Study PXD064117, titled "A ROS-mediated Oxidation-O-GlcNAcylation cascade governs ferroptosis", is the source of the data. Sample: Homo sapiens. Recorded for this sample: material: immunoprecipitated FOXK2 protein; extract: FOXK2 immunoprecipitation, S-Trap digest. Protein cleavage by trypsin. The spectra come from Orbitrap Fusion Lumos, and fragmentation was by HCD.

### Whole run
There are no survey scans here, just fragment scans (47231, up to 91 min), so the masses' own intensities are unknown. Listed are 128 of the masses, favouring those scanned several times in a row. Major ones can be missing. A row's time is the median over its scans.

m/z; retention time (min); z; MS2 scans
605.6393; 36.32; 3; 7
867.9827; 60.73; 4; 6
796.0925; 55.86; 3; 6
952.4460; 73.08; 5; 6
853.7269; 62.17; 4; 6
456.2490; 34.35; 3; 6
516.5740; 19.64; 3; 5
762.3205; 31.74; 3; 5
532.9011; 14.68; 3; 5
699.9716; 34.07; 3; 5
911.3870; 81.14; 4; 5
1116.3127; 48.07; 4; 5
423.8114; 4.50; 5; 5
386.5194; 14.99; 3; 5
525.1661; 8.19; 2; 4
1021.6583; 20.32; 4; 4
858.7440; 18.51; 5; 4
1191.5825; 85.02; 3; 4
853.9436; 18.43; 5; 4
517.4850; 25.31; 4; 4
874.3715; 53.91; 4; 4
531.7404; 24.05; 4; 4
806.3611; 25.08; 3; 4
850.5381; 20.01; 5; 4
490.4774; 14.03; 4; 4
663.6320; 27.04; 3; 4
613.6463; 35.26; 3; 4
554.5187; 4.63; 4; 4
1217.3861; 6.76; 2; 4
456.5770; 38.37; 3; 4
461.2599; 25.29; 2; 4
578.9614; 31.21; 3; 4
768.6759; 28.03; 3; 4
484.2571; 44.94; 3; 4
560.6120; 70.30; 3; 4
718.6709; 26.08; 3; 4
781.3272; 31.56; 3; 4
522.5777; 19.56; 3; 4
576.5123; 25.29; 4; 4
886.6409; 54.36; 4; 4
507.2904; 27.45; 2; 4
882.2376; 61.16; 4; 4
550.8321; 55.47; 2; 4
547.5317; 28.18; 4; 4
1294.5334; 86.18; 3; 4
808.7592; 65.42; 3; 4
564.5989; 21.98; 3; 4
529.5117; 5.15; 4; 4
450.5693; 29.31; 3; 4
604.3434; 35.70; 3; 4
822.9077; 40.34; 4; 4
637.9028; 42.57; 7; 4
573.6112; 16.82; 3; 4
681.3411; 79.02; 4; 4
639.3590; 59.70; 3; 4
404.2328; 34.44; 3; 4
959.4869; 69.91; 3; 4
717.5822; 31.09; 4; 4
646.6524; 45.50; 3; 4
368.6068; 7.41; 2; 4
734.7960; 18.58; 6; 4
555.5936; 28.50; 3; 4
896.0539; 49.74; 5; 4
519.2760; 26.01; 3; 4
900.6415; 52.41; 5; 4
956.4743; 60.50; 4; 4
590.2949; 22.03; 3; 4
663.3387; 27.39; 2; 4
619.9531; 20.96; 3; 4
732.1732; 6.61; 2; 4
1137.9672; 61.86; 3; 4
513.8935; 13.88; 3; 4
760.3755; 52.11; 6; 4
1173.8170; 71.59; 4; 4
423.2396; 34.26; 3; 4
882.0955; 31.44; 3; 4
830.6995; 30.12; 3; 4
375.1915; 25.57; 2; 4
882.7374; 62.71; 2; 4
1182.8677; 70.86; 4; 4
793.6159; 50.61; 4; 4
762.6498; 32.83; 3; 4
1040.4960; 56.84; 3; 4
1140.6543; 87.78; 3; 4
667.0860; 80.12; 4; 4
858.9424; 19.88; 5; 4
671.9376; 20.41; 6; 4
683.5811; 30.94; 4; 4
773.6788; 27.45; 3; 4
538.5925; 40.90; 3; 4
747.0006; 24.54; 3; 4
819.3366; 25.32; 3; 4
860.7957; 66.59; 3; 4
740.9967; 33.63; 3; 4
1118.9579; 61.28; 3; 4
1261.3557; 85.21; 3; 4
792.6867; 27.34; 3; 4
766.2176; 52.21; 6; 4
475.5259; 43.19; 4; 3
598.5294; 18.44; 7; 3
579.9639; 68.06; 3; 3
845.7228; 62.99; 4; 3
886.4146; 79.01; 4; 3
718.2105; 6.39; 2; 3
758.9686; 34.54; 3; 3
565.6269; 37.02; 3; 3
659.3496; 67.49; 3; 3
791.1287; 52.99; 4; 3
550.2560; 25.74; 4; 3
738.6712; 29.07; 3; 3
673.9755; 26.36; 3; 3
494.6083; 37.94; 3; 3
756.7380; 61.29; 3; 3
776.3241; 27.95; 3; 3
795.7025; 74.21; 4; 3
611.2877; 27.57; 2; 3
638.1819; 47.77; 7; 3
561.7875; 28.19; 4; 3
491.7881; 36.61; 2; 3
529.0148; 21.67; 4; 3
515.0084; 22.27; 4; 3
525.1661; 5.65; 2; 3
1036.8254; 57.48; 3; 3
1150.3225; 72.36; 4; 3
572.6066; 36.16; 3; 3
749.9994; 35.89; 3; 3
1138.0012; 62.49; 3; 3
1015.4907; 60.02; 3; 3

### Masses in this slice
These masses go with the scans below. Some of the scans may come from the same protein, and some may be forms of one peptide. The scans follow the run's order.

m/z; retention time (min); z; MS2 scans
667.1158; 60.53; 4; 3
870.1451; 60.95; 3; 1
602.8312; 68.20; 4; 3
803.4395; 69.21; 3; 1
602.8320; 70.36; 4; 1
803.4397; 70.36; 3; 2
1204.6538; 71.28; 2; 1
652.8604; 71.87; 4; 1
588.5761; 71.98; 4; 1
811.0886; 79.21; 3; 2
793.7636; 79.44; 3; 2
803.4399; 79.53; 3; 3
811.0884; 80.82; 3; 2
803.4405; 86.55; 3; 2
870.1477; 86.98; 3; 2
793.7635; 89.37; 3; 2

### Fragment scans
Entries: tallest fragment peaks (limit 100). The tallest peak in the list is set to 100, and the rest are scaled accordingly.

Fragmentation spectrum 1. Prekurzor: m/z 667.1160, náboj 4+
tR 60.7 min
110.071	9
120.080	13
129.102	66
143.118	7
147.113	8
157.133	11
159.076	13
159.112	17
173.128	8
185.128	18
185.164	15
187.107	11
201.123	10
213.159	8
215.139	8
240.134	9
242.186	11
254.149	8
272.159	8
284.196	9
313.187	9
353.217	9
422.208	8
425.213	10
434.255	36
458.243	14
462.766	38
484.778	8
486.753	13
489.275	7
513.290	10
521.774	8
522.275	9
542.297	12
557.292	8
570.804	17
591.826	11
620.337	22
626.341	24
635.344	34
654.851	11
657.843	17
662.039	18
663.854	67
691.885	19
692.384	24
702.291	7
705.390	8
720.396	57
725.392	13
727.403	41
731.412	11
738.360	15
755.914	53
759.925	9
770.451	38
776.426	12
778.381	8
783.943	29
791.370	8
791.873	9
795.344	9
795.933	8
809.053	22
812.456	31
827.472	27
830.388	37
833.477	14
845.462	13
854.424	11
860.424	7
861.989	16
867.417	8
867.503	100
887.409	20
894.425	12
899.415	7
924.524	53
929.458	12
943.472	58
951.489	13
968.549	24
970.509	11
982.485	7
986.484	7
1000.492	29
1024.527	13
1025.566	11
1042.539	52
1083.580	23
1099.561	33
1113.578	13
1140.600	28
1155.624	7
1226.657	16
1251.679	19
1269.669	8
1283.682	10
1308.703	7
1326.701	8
Peptide call: IKTEDGEGIVIALSVDTPPAAVRE[Carbamidomethyl]K (50%); IKTEDGEGIVIALSVD[Carbamidomethyl]TPPAAVREK (25%); other (25%)
Ions assigned for the first candidate:
663.854: y12^2
129.102: y1-H2O
943.472: b9
720.396: y13^2
924.524: y8
755.914: y14^2
1042.539: b10
462.766: y8^2
830.388: b8
812.456: y15^2
1140.600: y10
827.472: y7
620.337: y11^2
570.804: y10^2
861.989: y16^2
1226.657: b12
1024.527: b10-H2O
1025.566: y9
242.186: b2
654.851: y12-H2O^2
513.290: y9^2
284.196: int VIA
240.134: int PAA
522.275: b10^2 13C
521.774: b10^2
272.159: int ALS
1326.701: y12
147.113: y1
254.149: int ALS-H2O
1155.624: b11
489.275: y3

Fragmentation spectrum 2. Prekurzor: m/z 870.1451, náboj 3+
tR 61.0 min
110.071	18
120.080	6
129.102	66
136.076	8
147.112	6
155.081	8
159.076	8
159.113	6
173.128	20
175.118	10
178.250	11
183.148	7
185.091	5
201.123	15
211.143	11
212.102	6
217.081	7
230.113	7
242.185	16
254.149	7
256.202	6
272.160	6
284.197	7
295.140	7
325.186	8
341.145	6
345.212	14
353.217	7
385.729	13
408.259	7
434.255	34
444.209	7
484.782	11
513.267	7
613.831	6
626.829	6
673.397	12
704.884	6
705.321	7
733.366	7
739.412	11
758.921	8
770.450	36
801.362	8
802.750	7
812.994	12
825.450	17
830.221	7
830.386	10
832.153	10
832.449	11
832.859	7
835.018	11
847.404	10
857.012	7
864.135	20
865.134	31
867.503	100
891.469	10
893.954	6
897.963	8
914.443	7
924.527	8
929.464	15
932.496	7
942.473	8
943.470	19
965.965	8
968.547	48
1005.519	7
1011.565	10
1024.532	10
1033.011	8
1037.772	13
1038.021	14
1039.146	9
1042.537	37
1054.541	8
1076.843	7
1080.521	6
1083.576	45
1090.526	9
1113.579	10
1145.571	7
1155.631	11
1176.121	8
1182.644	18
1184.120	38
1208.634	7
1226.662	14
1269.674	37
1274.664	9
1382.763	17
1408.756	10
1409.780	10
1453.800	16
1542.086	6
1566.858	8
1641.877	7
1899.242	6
Peptide call: IKTEDGEGIVIALSVDTPPAAVREK (99%)
Ions assigned:
867.503: y8
129.102: y1-H2O
968.547: y9
1083.576: y10
1184.120: y23^2
1042.537: b10
1269.674: y12
770.450: y7
434.255: y8^2
864.135: parent-H2O^3
173.128: int LS-CO
943.470: b9
1182.644: y11
1382.763: y13
1453.800: y14
242.185: b2
201.123: int LS
1226.662: b12
385.729: y7^2
673.397: y6
832.449: y24^3
1155.631: b11
484.782: y9^2
830.386: b8
1011.565: y20^2
1024.532: b10-H2O
1408.756: b14-H2O
217.081: int DT
284.197: int VIA
254.149: int ALS-H2O
613.831: b12^2
147.112: y1
272.160: int ALS
626.829: y12-NH3^2
704.884: b14-H2O^2

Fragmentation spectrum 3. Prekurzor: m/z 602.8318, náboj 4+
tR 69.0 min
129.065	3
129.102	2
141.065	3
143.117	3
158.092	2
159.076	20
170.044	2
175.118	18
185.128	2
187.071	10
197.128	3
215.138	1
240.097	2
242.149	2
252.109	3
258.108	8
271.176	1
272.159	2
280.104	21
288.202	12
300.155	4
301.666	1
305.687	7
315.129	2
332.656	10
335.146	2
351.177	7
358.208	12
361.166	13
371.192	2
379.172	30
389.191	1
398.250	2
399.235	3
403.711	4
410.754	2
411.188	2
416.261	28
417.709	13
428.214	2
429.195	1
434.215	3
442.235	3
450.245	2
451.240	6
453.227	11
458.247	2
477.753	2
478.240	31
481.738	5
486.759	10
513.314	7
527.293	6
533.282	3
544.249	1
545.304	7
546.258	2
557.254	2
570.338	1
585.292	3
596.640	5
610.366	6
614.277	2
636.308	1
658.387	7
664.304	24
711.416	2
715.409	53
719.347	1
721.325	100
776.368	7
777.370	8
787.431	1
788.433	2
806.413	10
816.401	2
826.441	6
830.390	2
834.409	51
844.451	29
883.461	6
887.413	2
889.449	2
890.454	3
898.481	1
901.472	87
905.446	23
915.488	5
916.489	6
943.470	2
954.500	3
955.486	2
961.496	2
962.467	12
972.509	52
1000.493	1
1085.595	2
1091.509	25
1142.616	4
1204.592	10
Peptide call: [Carbamidomethyl]-IKTEDGEGIVIALSVDTPPAAVR (25%); IKTED[Carbamidomethyl]GEGIVIALSVDTPPAAVR (5%); other (70%)
Ions assigned for the first candidate:
416.261: y4
175.118: y1
513.314: y5
305.687: y6^2
351.177: b6^2
826.441: y8
610.366: y6
143.117: a1
399.235: y4-NH3
830.390: b7
158.092: y1-NH3
887.413: b8
711.416: y7
398.250: y4-H2O
1000.493: b9

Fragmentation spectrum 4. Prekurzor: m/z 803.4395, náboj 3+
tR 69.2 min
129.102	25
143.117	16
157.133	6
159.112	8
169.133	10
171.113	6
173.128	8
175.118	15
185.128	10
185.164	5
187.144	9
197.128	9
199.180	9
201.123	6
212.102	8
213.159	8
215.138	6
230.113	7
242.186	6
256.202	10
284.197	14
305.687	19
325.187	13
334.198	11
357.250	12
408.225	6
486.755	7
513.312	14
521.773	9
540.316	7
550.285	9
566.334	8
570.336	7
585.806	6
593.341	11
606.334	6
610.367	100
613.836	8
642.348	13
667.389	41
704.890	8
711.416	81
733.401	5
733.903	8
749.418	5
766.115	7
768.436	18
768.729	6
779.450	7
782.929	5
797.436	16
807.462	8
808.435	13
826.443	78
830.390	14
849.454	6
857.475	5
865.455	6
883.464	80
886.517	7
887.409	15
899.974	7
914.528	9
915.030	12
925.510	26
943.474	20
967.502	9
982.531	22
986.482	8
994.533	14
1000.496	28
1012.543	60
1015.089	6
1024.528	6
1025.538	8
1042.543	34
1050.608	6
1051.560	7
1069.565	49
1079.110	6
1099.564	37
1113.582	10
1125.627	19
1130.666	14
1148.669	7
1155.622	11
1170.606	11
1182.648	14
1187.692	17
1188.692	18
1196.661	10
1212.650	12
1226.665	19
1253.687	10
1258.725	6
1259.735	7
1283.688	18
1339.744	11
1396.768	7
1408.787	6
Peptide call: IKTED[Carbamidomethyl]GEGIVIALSVDTPPAAVR (25%); IKTEDGE[Carbamidomethyl]GIVIALSVDTPPAAVR (25%); IKTE[Carbamidomethyl]DGEGIVIALSVDTPPAAVR (20%); other (30%)
Ions assigned for the first candidate:
610.367: y6
711.416: y7
826.443: y8
1012.543: y10
1099.564: b10
1000.496: b9
925.510: y9
1125.627: y11
305.687: y6^2
1283.688: b12
797.436: parent-H2O^3
143.117: int GI-CO
175.118: y1
887.409: b8
513.312: y5
830.390: b7
284.197: int VIA
994.533: y10-H2O
642.348: b12^2
808.435: y8-H2O
1212.650: b11
593.341: y6-NH3
185.128: int IA
1196.661: y12
550.285: b10^2
173.128: int LS-CO
733.903: b14-H2O^2 13C
213.159: int IV
899.974: b17^2
1396.768: b13
201.123: int LS
1024.528: y20-H2O^2
171.113: int GI
242.186: b2
849.454: b16^2
157.133: int IA-CO
782.929: b15-H2O^2
733.401: b14-H2O^2
185.164: int IV-CO

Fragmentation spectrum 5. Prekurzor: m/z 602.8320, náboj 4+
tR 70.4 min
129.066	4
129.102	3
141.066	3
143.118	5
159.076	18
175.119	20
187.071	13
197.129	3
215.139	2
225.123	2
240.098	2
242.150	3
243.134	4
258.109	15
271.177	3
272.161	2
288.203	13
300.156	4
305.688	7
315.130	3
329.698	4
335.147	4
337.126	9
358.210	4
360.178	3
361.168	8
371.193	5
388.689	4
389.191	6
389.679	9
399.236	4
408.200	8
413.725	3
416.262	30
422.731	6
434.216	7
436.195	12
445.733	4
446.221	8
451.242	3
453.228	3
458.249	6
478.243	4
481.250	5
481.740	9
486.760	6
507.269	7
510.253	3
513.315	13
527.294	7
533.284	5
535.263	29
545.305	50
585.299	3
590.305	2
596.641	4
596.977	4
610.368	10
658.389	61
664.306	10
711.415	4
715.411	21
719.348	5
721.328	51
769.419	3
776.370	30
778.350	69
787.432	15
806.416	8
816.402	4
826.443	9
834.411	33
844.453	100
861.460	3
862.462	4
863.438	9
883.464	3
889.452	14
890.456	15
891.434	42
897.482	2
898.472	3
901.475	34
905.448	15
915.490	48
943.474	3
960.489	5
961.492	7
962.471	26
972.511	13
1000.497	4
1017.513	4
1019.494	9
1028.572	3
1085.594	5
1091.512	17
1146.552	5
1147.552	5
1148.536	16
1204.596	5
Peptide call: [Carbamidomethyl]-IKTEDGEGIVIALSVDTPPAAVR (15%); IKTED[Carbamidomethyl]GEGIVIALSVDTPPAAVR (5%); IKTEDGE[Carbamidomethyl]GIVIALSVDTPPAAVR (5%); IKTE[Carbamidomethyl]DGEGIVIALSVDTPPAAVR (5%); other (70%)
Ions assigned for the first candidate:
416.262: y4
175.119: y1
513.315: y5
610.368: y6
826.443: y8
305.688: y6^2
143.118: a1
399.236: y4-NH3
711.415: y7
1000.497: b9
413.725: y8^2

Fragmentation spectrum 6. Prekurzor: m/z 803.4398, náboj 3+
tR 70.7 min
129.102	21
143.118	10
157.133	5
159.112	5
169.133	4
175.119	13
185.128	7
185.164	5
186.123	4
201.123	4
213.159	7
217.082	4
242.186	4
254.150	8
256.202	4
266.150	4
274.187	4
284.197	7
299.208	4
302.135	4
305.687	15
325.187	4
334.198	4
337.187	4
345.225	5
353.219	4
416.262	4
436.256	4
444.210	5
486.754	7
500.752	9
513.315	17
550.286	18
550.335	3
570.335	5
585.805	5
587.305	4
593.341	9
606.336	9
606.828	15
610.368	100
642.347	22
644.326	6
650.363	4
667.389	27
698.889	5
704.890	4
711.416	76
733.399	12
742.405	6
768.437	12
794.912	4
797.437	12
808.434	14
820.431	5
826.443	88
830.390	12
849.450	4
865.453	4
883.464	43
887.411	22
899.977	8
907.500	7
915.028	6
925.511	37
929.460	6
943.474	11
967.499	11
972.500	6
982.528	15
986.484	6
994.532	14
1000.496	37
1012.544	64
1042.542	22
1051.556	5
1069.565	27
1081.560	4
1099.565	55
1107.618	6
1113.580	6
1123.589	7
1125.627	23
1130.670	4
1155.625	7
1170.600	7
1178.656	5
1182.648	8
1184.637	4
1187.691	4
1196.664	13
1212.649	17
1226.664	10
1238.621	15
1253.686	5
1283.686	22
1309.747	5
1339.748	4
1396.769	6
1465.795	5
Peptide call: IKTEDGE[Carbamidomethyl]GIVIALSVDTPPAAVR (55%); IKTED[Carbamidomethyl]GEGIVIALSVDTPPAAVR (5%); IKTE[Carbamidomethyl]DGEGIVIALSVDTPPAAVR (5%); other (35%)
Ions assigned for the first candidate:
610.368: y6
826.443: y8
711.416: y7
1012.544: y10
1099.565: b10
1000.496: b9
925.511: y9
1125.627: y11
642.347: b12^2
887.411: b8
1283.686: b12
550.286: b10^2
1212.649: b11
513.315: y5
305.687: y6^2
606.828: b11^2
808.434: y8-H2O
994.532: y10-H2O
1196.664: y12
175.119: y1
797.437: parent-H2O^3
733.399: b14-H2O^2
830.390: b7
500.752: b9^2
593.341: y6-NH3
899.977: b17^2
185.128: int IA
907.500: y9-H2O
284.197: int VIA
213.159: int IV
972.500: a9
1396.769: b13
1107.618: y11-H2O
742.405: b14^2
644.326: b6
345.225: y3
698.889: b13^2
1178.656: y12-H2O
1465.795: b14-H2O
1309.747: y13
444.210: b8^2
185.164: int IV-CO
157.133: int IA-CO
217.082: int DT
1081.560: b10-H2O
587.305: b5
274.187: y2
201.123: int LS
337.187: int PPAA
302.135: int SVD
266.150: int PPA
849.450: b16^2
416.262: y4
242.186: b2
436.256: int PPAAV

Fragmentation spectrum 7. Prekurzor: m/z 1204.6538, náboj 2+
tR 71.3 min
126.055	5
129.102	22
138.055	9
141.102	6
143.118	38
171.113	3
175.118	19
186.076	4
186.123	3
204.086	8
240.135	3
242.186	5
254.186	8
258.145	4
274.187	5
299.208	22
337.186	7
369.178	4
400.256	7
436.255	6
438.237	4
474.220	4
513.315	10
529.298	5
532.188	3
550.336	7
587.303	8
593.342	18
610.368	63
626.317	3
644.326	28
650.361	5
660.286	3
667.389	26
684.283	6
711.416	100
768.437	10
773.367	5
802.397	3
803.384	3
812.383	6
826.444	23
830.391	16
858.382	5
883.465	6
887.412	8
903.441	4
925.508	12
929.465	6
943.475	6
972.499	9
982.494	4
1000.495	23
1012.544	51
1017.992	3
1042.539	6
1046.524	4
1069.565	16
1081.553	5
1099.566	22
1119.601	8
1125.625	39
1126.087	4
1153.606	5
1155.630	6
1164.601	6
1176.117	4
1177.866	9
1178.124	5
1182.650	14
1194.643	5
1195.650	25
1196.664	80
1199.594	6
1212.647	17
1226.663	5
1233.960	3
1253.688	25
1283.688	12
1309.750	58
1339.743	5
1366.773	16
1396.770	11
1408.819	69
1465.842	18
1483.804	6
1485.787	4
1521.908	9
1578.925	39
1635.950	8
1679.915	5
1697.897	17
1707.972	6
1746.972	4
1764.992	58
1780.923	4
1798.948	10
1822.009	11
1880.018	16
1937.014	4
Peptide call: [Carbamidomethyl]-IKTEDGEGIVIALSVDTPPAAVR (85%); other (15%)
Ions assigned:
711.416: y7
1196.664: y12
1408.819: y14
610.368: y6
1309.750: y13
1764.992: y18
1012.544: y10
1125.625: y11
1578.925: y16
143.118: a1
644.326: b5
1195.650: parent-H2O^2
1000.495: b9
826.444: y8
299.208: b2
1099.566: b10
175.118: y1
593.342: y6-NH3
1212.647: b11
1697.897: b16
830.391: b7
1880.018: y19
925.508: y9
1283.688: b12
1396.770: b13
513.315: y5
1798.948: b17
1521.908: y15
972.499: a9
887.412: b8
1119.601: y22^2
400.256: b3
337.186: int PPAA
1707.972: y17
436.255: int PPAAV
812.383: b7-H2O
1483.804: b14
274.187: y2
529.298: b4
1194.643: b11-H2O
1081.553: b10-H2O
982.494: b9-H2O
474.220: int KTED
1780.923: b17-H2O
1746.972: y18-H2O
171.113: b1
240.135: int PAA
802.397: a7
626.317: b5-H2O

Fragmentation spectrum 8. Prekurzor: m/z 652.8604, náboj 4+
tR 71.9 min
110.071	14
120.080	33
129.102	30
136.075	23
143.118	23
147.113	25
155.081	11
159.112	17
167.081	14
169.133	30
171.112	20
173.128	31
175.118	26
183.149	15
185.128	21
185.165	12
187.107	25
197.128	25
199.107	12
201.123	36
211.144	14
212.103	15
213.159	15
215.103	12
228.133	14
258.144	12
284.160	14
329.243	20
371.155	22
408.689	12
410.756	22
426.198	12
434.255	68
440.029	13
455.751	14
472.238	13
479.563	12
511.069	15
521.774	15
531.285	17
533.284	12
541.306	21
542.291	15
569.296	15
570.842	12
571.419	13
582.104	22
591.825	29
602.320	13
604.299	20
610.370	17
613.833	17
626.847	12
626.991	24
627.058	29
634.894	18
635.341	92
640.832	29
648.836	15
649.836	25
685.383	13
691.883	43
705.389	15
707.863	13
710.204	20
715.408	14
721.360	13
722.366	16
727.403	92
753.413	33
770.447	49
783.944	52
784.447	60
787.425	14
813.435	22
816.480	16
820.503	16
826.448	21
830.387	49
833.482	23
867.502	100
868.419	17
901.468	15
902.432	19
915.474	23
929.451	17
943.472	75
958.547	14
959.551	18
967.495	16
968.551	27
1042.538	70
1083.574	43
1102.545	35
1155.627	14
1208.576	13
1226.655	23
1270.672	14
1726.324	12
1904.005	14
The same neutral mass as scan 2, at another charge, but 11 min later. The peaks in common include scan 2's b12, b12^2, y1, y7, y8, y8^2, y9 and y10.
Peptide call: IKTEDGEGIVIALSVDTPPAAVREK (99%)
Ions assigned:
867.502: y8
635.341: y12^2
727.403: y14^2
943.472: b9
1042.538: b10
434.255: y8^2
784.447: y15^2 13C
783.944: y15^2
770.447: y7
830.387: b8
1083.574: y10
691.883: y13^2
201.123: int LS
173.128: int LS-CO
129.102: y1-H2O
591.825: y11^2
968.551: y9
147.113: y1
187.107: int SV
833.482: y16^2
915.474: a9
1226.655: b12
143.118: int GI-CO
185.128: int IA
171.112: int GI
613.833: b12^2
159.112: int SV-CO
213.159: int IV
542.291: y10^2
521.774: b10^2
569.296: b5-H2O
1155.627: b11
472.238: b9^2
258.144: y2-H2O
199.107: int TP
533.284: y10-H2O^2
185.165: int IV-CO
215.103: int VD

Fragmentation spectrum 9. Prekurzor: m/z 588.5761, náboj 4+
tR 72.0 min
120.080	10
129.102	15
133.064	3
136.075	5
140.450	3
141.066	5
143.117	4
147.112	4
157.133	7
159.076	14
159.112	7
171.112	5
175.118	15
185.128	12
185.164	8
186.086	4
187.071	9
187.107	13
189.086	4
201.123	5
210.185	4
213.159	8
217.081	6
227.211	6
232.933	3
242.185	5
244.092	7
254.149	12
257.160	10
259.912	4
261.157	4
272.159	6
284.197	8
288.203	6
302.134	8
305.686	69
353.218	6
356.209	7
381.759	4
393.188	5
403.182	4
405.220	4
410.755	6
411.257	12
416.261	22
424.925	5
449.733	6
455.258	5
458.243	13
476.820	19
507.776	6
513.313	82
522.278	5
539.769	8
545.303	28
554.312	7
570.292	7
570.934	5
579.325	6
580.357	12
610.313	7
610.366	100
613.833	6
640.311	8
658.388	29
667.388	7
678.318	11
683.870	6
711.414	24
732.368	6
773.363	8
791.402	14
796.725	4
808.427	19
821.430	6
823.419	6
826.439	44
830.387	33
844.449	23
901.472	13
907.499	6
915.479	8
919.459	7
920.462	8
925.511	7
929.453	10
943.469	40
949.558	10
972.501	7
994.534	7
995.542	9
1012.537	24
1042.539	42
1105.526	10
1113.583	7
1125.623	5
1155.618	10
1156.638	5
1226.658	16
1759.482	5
Against scan 7, this peptide measures about 57.02 Da lighter. Shared peaks include that scan's y1, y5, y6, y7, y8, y9, y10 and y11. Moved by the same mass: that scan's b2 to 242.185, b7 to 773.363, b8 to 830.387, b9 to 943.469, b10 to 1042.539.
Peptide call: IKTEDGEGIVIALSVDTPPAAVR (99%)
Ions assigned:
610.366: y6
513.313: y5
305.686: y6^2
826.439: y8
1042.539: b10
943.469: b9
830.387: b8
1012.537: y10
711.414: y7
416.261: y4
808.427: y8-H2O
1226.658: b12
175.118: y1
159.076: int GE-CO
187.107: int SV
254.149: int ALS-H2O
185.128: int IA
257.160: y5^2
1155.618: b11
995.542: y10-H2O 13C
187.071: int GE
284.197: int VIA
915.479: a9
185.164: int IV-CO
302.134: int SVD
773.363: b7
213.159: int IV
994.534: y10-H2O
159.112: int SV-CO
244.092: int GEG
356.209: y7^2
554.312: y11-H2O^2
157.133: int IA-CO
925.511: y9
613.833: b12^2
907.499: y9-H2O
217.081: int DT
272.159: int ALS
242.185: b2
201.123: int LS
171.112: int GI
1125.623: y11
403.182: int SVDT
143.117: int GI-CO
189.086: int DT-CO

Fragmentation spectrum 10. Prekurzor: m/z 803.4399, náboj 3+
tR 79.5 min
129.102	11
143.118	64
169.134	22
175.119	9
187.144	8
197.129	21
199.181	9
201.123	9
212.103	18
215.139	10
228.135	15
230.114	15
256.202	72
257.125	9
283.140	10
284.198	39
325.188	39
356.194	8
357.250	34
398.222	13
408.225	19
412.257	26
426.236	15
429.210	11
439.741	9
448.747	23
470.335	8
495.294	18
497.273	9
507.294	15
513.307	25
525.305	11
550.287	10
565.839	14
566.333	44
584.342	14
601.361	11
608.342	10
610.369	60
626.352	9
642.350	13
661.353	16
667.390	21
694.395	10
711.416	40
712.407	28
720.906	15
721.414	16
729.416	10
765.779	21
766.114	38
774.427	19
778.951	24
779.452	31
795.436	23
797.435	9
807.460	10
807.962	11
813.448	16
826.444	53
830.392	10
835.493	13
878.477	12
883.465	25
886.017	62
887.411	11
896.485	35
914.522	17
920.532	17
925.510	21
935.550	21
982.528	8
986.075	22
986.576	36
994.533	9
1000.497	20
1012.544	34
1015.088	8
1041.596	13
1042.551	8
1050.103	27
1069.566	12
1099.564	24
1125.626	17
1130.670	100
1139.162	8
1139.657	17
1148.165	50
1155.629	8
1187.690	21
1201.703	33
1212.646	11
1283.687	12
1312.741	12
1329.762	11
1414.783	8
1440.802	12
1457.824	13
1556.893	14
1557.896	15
Peptide call: IKTEDGE[Carbamidomethyl]GIVIALSVDTPPAAVR (20%); IKTED[Carbamidomethyl]GEGIVIALSVDTPPAAVR (20%); IKTE[Carbamidomethyl]DGEGIVIALSVDTPPAAVR (20%); IK[Carbamidomethyl]TEDGEGIVIALSVDTPPAAVR (5%); other (35%)
Ions assigned for the first candidate:
610.369: y6
826.444: y8
711.416: y7
1012.544: y10
1099.564: b10
925.510: y9
1000.497: b9
1125.626: y11
642.350: b12^2
1283.687: b12
887.411: b8
1212.646: b11
694.395: y7-NH3
550.287: b10^2
830.392: b7
175.119: y1
994.533: y10-H2O
797.435: parent-H2O^3

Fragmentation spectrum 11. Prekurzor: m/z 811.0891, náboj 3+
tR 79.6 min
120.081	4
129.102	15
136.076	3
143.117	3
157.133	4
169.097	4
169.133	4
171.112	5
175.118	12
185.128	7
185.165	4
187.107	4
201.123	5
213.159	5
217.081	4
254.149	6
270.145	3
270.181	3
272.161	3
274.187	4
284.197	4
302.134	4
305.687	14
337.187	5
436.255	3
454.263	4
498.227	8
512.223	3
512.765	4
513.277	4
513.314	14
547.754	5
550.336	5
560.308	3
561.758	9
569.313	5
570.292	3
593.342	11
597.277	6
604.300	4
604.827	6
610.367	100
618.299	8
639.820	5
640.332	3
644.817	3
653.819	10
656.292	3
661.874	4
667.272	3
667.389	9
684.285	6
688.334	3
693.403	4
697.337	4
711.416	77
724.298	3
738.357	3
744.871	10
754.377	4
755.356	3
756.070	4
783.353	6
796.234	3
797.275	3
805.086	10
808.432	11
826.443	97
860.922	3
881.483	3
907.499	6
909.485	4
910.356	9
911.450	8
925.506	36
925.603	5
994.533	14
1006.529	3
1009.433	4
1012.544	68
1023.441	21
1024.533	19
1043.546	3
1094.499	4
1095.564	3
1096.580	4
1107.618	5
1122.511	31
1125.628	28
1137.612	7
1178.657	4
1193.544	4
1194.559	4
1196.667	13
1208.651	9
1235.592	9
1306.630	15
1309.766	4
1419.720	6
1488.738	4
Compared with scan 7, the neutral mass is about 22.95 Da heavier. Recurring here: that scan's y5, y6, y7, y8, y9, y10, y11 and y12. Moved by the same mass: that scan's b5 to 667.272, b8 to 910.356, b9 to 1023.441, b10 to 1122.511, b11 to 1235.592.
Peptide call: IKT[Phospho]EDGEGIVIALSVDTPPAAVR (95%)
Ions assigned:
610.367: y6
826.443: y8
711.416: y7
1012.544: y10
925.506: y9
1122.511: b10
1125.628: y11
1023.441: b9
1024.533: b10-H3PO4
1306.630: b12
994.533: y10-H2O
305.687: y6^2
513.314: y5
1196.667: y12
175.118: y1
808.432: y8-H2O
593.342: y6-NH3
744.871: b14-H2O^2
653.819: b12^2
805.086: parent-H2O^3
1208.651: b12-H3PO4
1235.592: b11
910.356: b8
561.758: b10^2
618.299: b11^2
911.450: b17^2
1137.612: b11-H3PO4
185.128: int IA
907.499: y9-H2O
604.827: b12-H3PO4^2
254.149: int ALS-H2O
1419.720: b13
213.159: int IV
337.187: int PPAA
171.112: int GI
201.123: int LS
1107.618: y11-H2O
569.313: b11-H3PO4^2
693.403: y7-H2O
1488.738: b14-H2O
1178.657: y12-H2O
187.107: int SV
454.263: b4-H3PO4
169.097: int PA
284.197: int VIA
217.081: int DT
185.165: int IV-CO
157.133: int IA-CO
274.187: y2
302.134: int SVD
512.765: b10-H3PO4^2
860.922: b16^2
512.223: b9^2
143.117: int GI-CO
270.181: int GIV
667.272: b5
436.255: int PPAAV
644.817: b12-H2O^2
724.298: b6
272.161: int ALS
755.356: b7-H3PO4

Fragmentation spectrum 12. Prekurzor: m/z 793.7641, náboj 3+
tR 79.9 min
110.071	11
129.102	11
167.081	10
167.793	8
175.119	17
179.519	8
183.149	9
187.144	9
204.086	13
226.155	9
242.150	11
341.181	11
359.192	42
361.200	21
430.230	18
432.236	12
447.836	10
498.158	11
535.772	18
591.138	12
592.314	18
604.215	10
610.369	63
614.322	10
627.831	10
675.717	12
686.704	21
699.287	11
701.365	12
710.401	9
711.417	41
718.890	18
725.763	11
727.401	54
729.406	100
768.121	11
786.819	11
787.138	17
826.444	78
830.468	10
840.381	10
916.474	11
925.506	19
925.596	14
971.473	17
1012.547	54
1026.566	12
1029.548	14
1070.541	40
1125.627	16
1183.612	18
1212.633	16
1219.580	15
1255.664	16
Peptide call: unknown

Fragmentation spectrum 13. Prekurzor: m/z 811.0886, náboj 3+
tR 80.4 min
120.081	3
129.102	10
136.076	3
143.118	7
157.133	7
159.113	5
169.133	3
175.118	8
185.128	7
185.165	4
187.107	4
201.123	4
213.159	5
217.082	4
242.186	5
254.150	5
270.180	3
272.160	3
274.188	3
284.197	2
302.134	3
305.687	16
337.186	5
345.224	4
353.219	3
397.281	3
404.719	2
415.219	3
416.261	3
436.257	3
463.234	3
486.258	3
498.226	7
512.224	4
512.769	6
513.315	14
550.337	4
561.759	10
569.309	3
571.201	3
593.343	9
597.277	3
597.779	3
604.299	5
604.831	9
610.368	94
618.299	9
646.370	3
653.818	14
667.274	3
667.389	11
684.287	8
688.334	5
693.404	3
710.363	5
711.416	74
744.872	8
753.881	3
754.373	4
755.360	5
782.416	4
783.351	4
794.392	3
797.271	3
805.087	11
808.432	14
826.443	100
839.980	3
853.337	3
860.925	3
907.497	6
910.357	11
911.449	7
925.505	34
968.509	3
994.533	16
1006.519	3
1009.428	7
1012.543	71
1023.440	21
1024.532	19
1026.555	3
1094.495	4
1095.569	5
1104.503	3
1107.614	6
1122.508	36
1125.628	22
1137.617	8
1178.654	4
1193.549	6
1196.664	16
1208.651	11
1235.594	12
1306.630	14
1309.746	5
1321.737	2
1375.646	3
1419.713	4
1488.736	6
The same precursor as scan 11. Recurring here: that scan's y6, y6^2, y7, y8, y9, y10, y11 and y12.
Peptide call: IKT[Phospho]EDGEGIVIALSVDTPPAAVR (95%)
Ions assigned:
826.443: y8
610.368: y6
711.416: y7
1012.543: y10
1122.508: b10
925.505: y9
1125.628: y11
1023.440: b9
1024.532: b10-H3PO4
305.687: y6^2
1196.664: y12
994.533: y10-H2O
1306.630: b12
808.432: y8-H2O
513.315: y5
653.818: b12^2
1235.594: b11
805.087: parent-H2O^3
1208.651: b12-H3PO4
910.357: b8
561.759: b10^2
604.831: b12-H3PO4^2
593.343: y6-NH3
618.299: b11^2
1137.617: b11-H3PO4
175.118: y1
744.872: b14-H2O^2
911.449: b17^2
157.133: int IA-CO
185.128: int IA
1107.614: y11-H2O
512.769: b10-H3PO4^2
907.497: y9-H2O
1488.736: b14-H2O
242.186: b2
710.363: b13^2
337.186: int PPAA
1309.746: y13
254.150: int ALS-H2O
755.360: b7-H3PO4
159.113: int SV-CO
213.159: int IV
1419.713: b13
187.107: int SV
217.082: int DT
1178.654: y12-H2O
512.224: b9^2
185.165: int IV-CO
345.224: y3
201.123: int LS
415.219: int LSVD
667.274: b5
753.881: b14^2
853.337: b7
270.180: int GIV
860.925: b16^2
693.404: y7-H2O
1104.503: b10-H2O
463.234: b9-H3PO4^2
569.309: b11-H3PO4^2
646.370: y13-H2O^2
416.261: y4
436.257: int PPAAV
274.188: y2
272.160: int ALS
302.134: int SVD
397.281: int IVIA
284.197: int VIA
1321.737: b13-H3PO4
404.719: y8-H2O^2

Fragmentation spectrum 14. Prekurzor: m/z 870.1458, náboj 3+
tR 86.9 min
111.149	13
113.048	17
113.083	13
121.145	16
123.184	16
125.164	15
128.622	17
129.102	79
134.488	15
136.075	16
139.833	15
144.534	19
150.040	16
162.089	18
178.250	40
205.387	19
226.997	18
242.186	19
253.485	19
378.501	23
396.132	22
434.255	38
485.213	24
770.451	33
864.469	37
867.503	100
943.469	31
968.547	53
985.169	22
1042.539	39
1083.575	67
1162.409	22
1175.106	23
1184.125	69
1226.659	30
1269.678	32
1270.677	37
The same precursor as scan 2, but 26 min later. Recurring here: scan 2's b12, y7, y8, y8^2, y9, y10, y12 and y23^2.
Peptide call: IKTEDGEGIVIALSVDTPPAAVREK (90%)
Ions assigned:
867.503: y8
129.102: y1-H2O
1184.125: y23^2
1083.575: y10
968.547: y9
1042.539: b10
434.255: y8^2
1270.677: y12 13C
864.469: parent-NH3^3
770.451: y7
1269.678: y12
943.469: b9
1226.659: b12
1175.106: y23-H2O^2
242.186: b2
113.083: b2-NH3^2

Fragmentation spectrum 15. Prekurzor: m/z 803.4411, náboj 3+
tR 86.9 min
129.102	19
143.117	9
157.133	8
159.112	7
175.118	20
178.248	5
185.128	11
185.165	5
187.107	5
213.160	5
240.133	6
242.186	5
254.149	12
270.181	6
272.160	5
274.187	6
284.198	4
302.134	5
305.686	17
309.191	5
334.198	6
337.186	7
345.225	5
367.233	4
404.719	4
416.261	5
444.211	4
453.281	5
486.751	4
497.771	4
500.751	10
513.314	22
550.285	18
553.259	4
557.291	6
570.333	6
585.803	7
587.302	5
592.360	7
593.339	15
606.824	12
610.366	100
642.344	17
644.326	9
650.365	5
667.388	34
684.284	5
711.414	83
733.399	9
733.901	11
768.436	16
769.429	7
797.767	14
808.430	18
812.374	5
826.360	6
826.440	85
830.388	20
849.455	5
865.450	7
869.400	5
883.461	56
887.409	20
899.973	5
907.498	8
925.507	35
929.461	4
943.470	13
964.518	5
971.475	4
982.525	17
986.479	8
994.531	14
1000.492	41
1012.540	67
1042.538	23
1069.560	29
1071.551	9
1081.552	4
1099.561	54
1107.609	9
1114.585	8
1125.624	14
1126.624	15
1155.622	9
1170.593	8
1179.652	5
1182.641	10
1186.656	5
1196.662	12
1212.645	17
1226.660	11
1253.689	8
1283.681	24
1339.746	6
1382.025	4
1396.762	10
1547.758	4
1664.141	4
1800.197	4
The same neutral mass as scan 7, in a different charge state, but 16 min later. A modification may sit on another residue here, which would move the fragments between the two sites. Shared peaks include scan 7's y5, y6, y7, y8, y9, y10, y11 and y12.
Peptide call: IKTEDGE[Carbamidomethyl]GIVIALSVDTPPAAVR (75%); IKTED[Carbamidomethyl]GEGIVIALSVDTPPAAVR (5%); IKTE[Carbamidomethyl]DGEGIVIALSVDTPPAAVR (5%)
Ions assigned for the first candidate:
610.366: y6
826.440: y8
711.414: y7
1012.540: y10
1099.561: b10
1000.492: b9
925.507: y9
1283.681: b12
513.314: y5
887.409: b8
175.118: y1
830.388: b7
550.285: b10^2
808.430: y8-H2O
305.686: y6^2
642.344: b12^2
1212.645: b11
593.339: y6-NH3
1126.624: y11 13C
1125.624: y11
797.767: parent-NH3^3
994.531: y10-H2O
254.149: int ALS-H2O
1196.662: y12
606.824: b11^2
733.901: b14-H2O^2 13C
185.128: int IA
500.751: b9^2
1396.762: b13
1107.609: y11-H2O
644.326: b6
733.399: b14-H2O^2
907.498: y9-H2O
157.133: int IA-CO
337.186: int PPAA
159.112: int SV-CO
240.133: int PAA
270.181: int GIV
274.187: y2
187.107: int SV
272.160: int ALS
302.134: int SVD
213.160: int IV
345.225: y3
242.186: b2
587.302: b5
849.455: b16^2
899.973: b17^2
869.400: b8-H2O
416.261: y4
185.165: int IV-CO
812.374: b7-H2O
284.198: int VIA
1081.552: b10-H2O
444.211: b8^2
497.771: y10-H2O^2
404.719: y8-H2O^2

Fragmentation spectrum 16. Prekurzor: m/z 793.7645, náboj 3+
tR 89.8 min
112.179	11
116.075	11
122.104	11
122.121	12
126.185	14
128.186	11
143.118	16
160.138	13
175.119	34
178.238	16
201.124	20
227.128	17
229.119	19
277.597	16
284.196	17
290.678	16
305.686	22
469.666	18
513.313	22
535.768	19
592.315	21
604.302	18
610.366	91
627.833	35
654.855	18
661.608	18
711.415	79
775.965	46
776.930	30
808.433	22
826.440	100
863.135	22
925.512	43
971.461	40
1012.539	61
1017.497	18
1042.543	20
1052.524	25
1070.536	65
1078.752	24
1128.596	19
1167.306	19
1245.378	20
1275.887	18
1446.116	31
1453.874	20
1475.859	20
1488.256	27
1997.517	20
Compared with scan 9, this peptide measures about 28.00 Da heavier. Shared peaks include scan 9's y1, y5, y6, y6^2, y7, y8, y9 and y10. Moved by the same mass, divided by the ion's charge: scan 9's b9 to 971.461, b10 to 1070.536, b12^2 to 627.833.
Peptide call: [Formyl]-IKTEDGEGIVIALSVDTPPAAVR (55%); other (45%)
Ions assigned:
826.440: y8
610.366: y6
711.415: y7
1070.536: b10
1012.539: y10
925.512: y9
971.461: b9
627.833: b12^2
175.119: y1
1052.524: b10-H2O
305.686: y6^2
808.433: y8-H2O
513.313: y5
592.315: b11^2
201.124: int LS
1042.543: a10
535.768: b10^2
284.196: int VIA

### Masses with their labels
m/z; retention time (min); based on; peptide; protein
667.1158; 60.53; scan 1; IKTEDGEGIVIALSVDTPPAAVRE[Carbamidomethyl]K (only a guess); FOXK2, if the peptide is right
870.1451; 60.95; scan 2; IKTEDGEGIVIALSVDTPPAAVREK; FOXK2
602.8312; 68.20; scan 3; [Carbamidomethyl]-IKTEDGEGIVIALSVDTPPAAVR (only a guess); FOXK2, if the peptide is right
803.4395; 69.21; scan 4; IKTED[Carbamidomethyl]GEGIVIALSVDTPPAAVR (only a guess); FOXK2, if the peptide is right
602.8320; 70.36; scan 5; [Carbamidomethyl]-IKTEDGEGIVIALSVDTPPAAVR (only a guess); FOXK2, if the peptide is right
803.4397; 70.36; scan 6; IKTEDGE[Carbamidomethyl]GIVIALSVDTPPAAVR (uncertain); FOXK2, if the peptide is right
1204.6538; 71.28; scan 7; [Carbamidomethyl]-IKTEDGEGIVIALSVDTPPAAVR; FOXK2
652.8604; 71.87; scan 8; IKTEDGEGIVIALSVDTPPAAVREK; FOXK2
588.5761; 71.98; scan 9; IKTEDGEGIVIALSVDTPPAAVR; FOXK2
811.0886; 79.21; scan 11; IKT[Phospho]EDGEGIVIALSVDTPPAAVR; FOXK2
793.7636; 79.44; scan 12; not assigned; -
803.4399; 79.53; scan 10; IKTEDGE[Carbamidomethyl]GIVIALSVDTPPAAVR (only a guess); FOXK2, if the peptide is right
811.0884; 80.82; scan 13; IKT[Phospho]EDGEGIVIALSVDTPPAAVR; FOXK2
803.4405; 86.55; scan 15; IKTEDGE[Carbamidomethyl]GIVIALSVDTPPAAVR (site uncertain); FOXK2
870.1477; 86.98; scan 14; IKTEDGEGIVIALSVDTPPAAVREK; FOXK2
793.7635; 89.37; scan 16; [Formyl]-IKTEDGEGIVIALSVDTPPAAVR (uncertain); FOXK2, if the peptide is right

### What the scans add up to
- Scans 2, 7, 8, 9, 11, 13, 14 and 15: 2 peptides of Forkhead box protein K2 (FOXK2, Q01167). These scans cover residues 632-656 of its 660 residues. Scans 1, 3, 4, 5, 6, 10 and 16 may belong here too.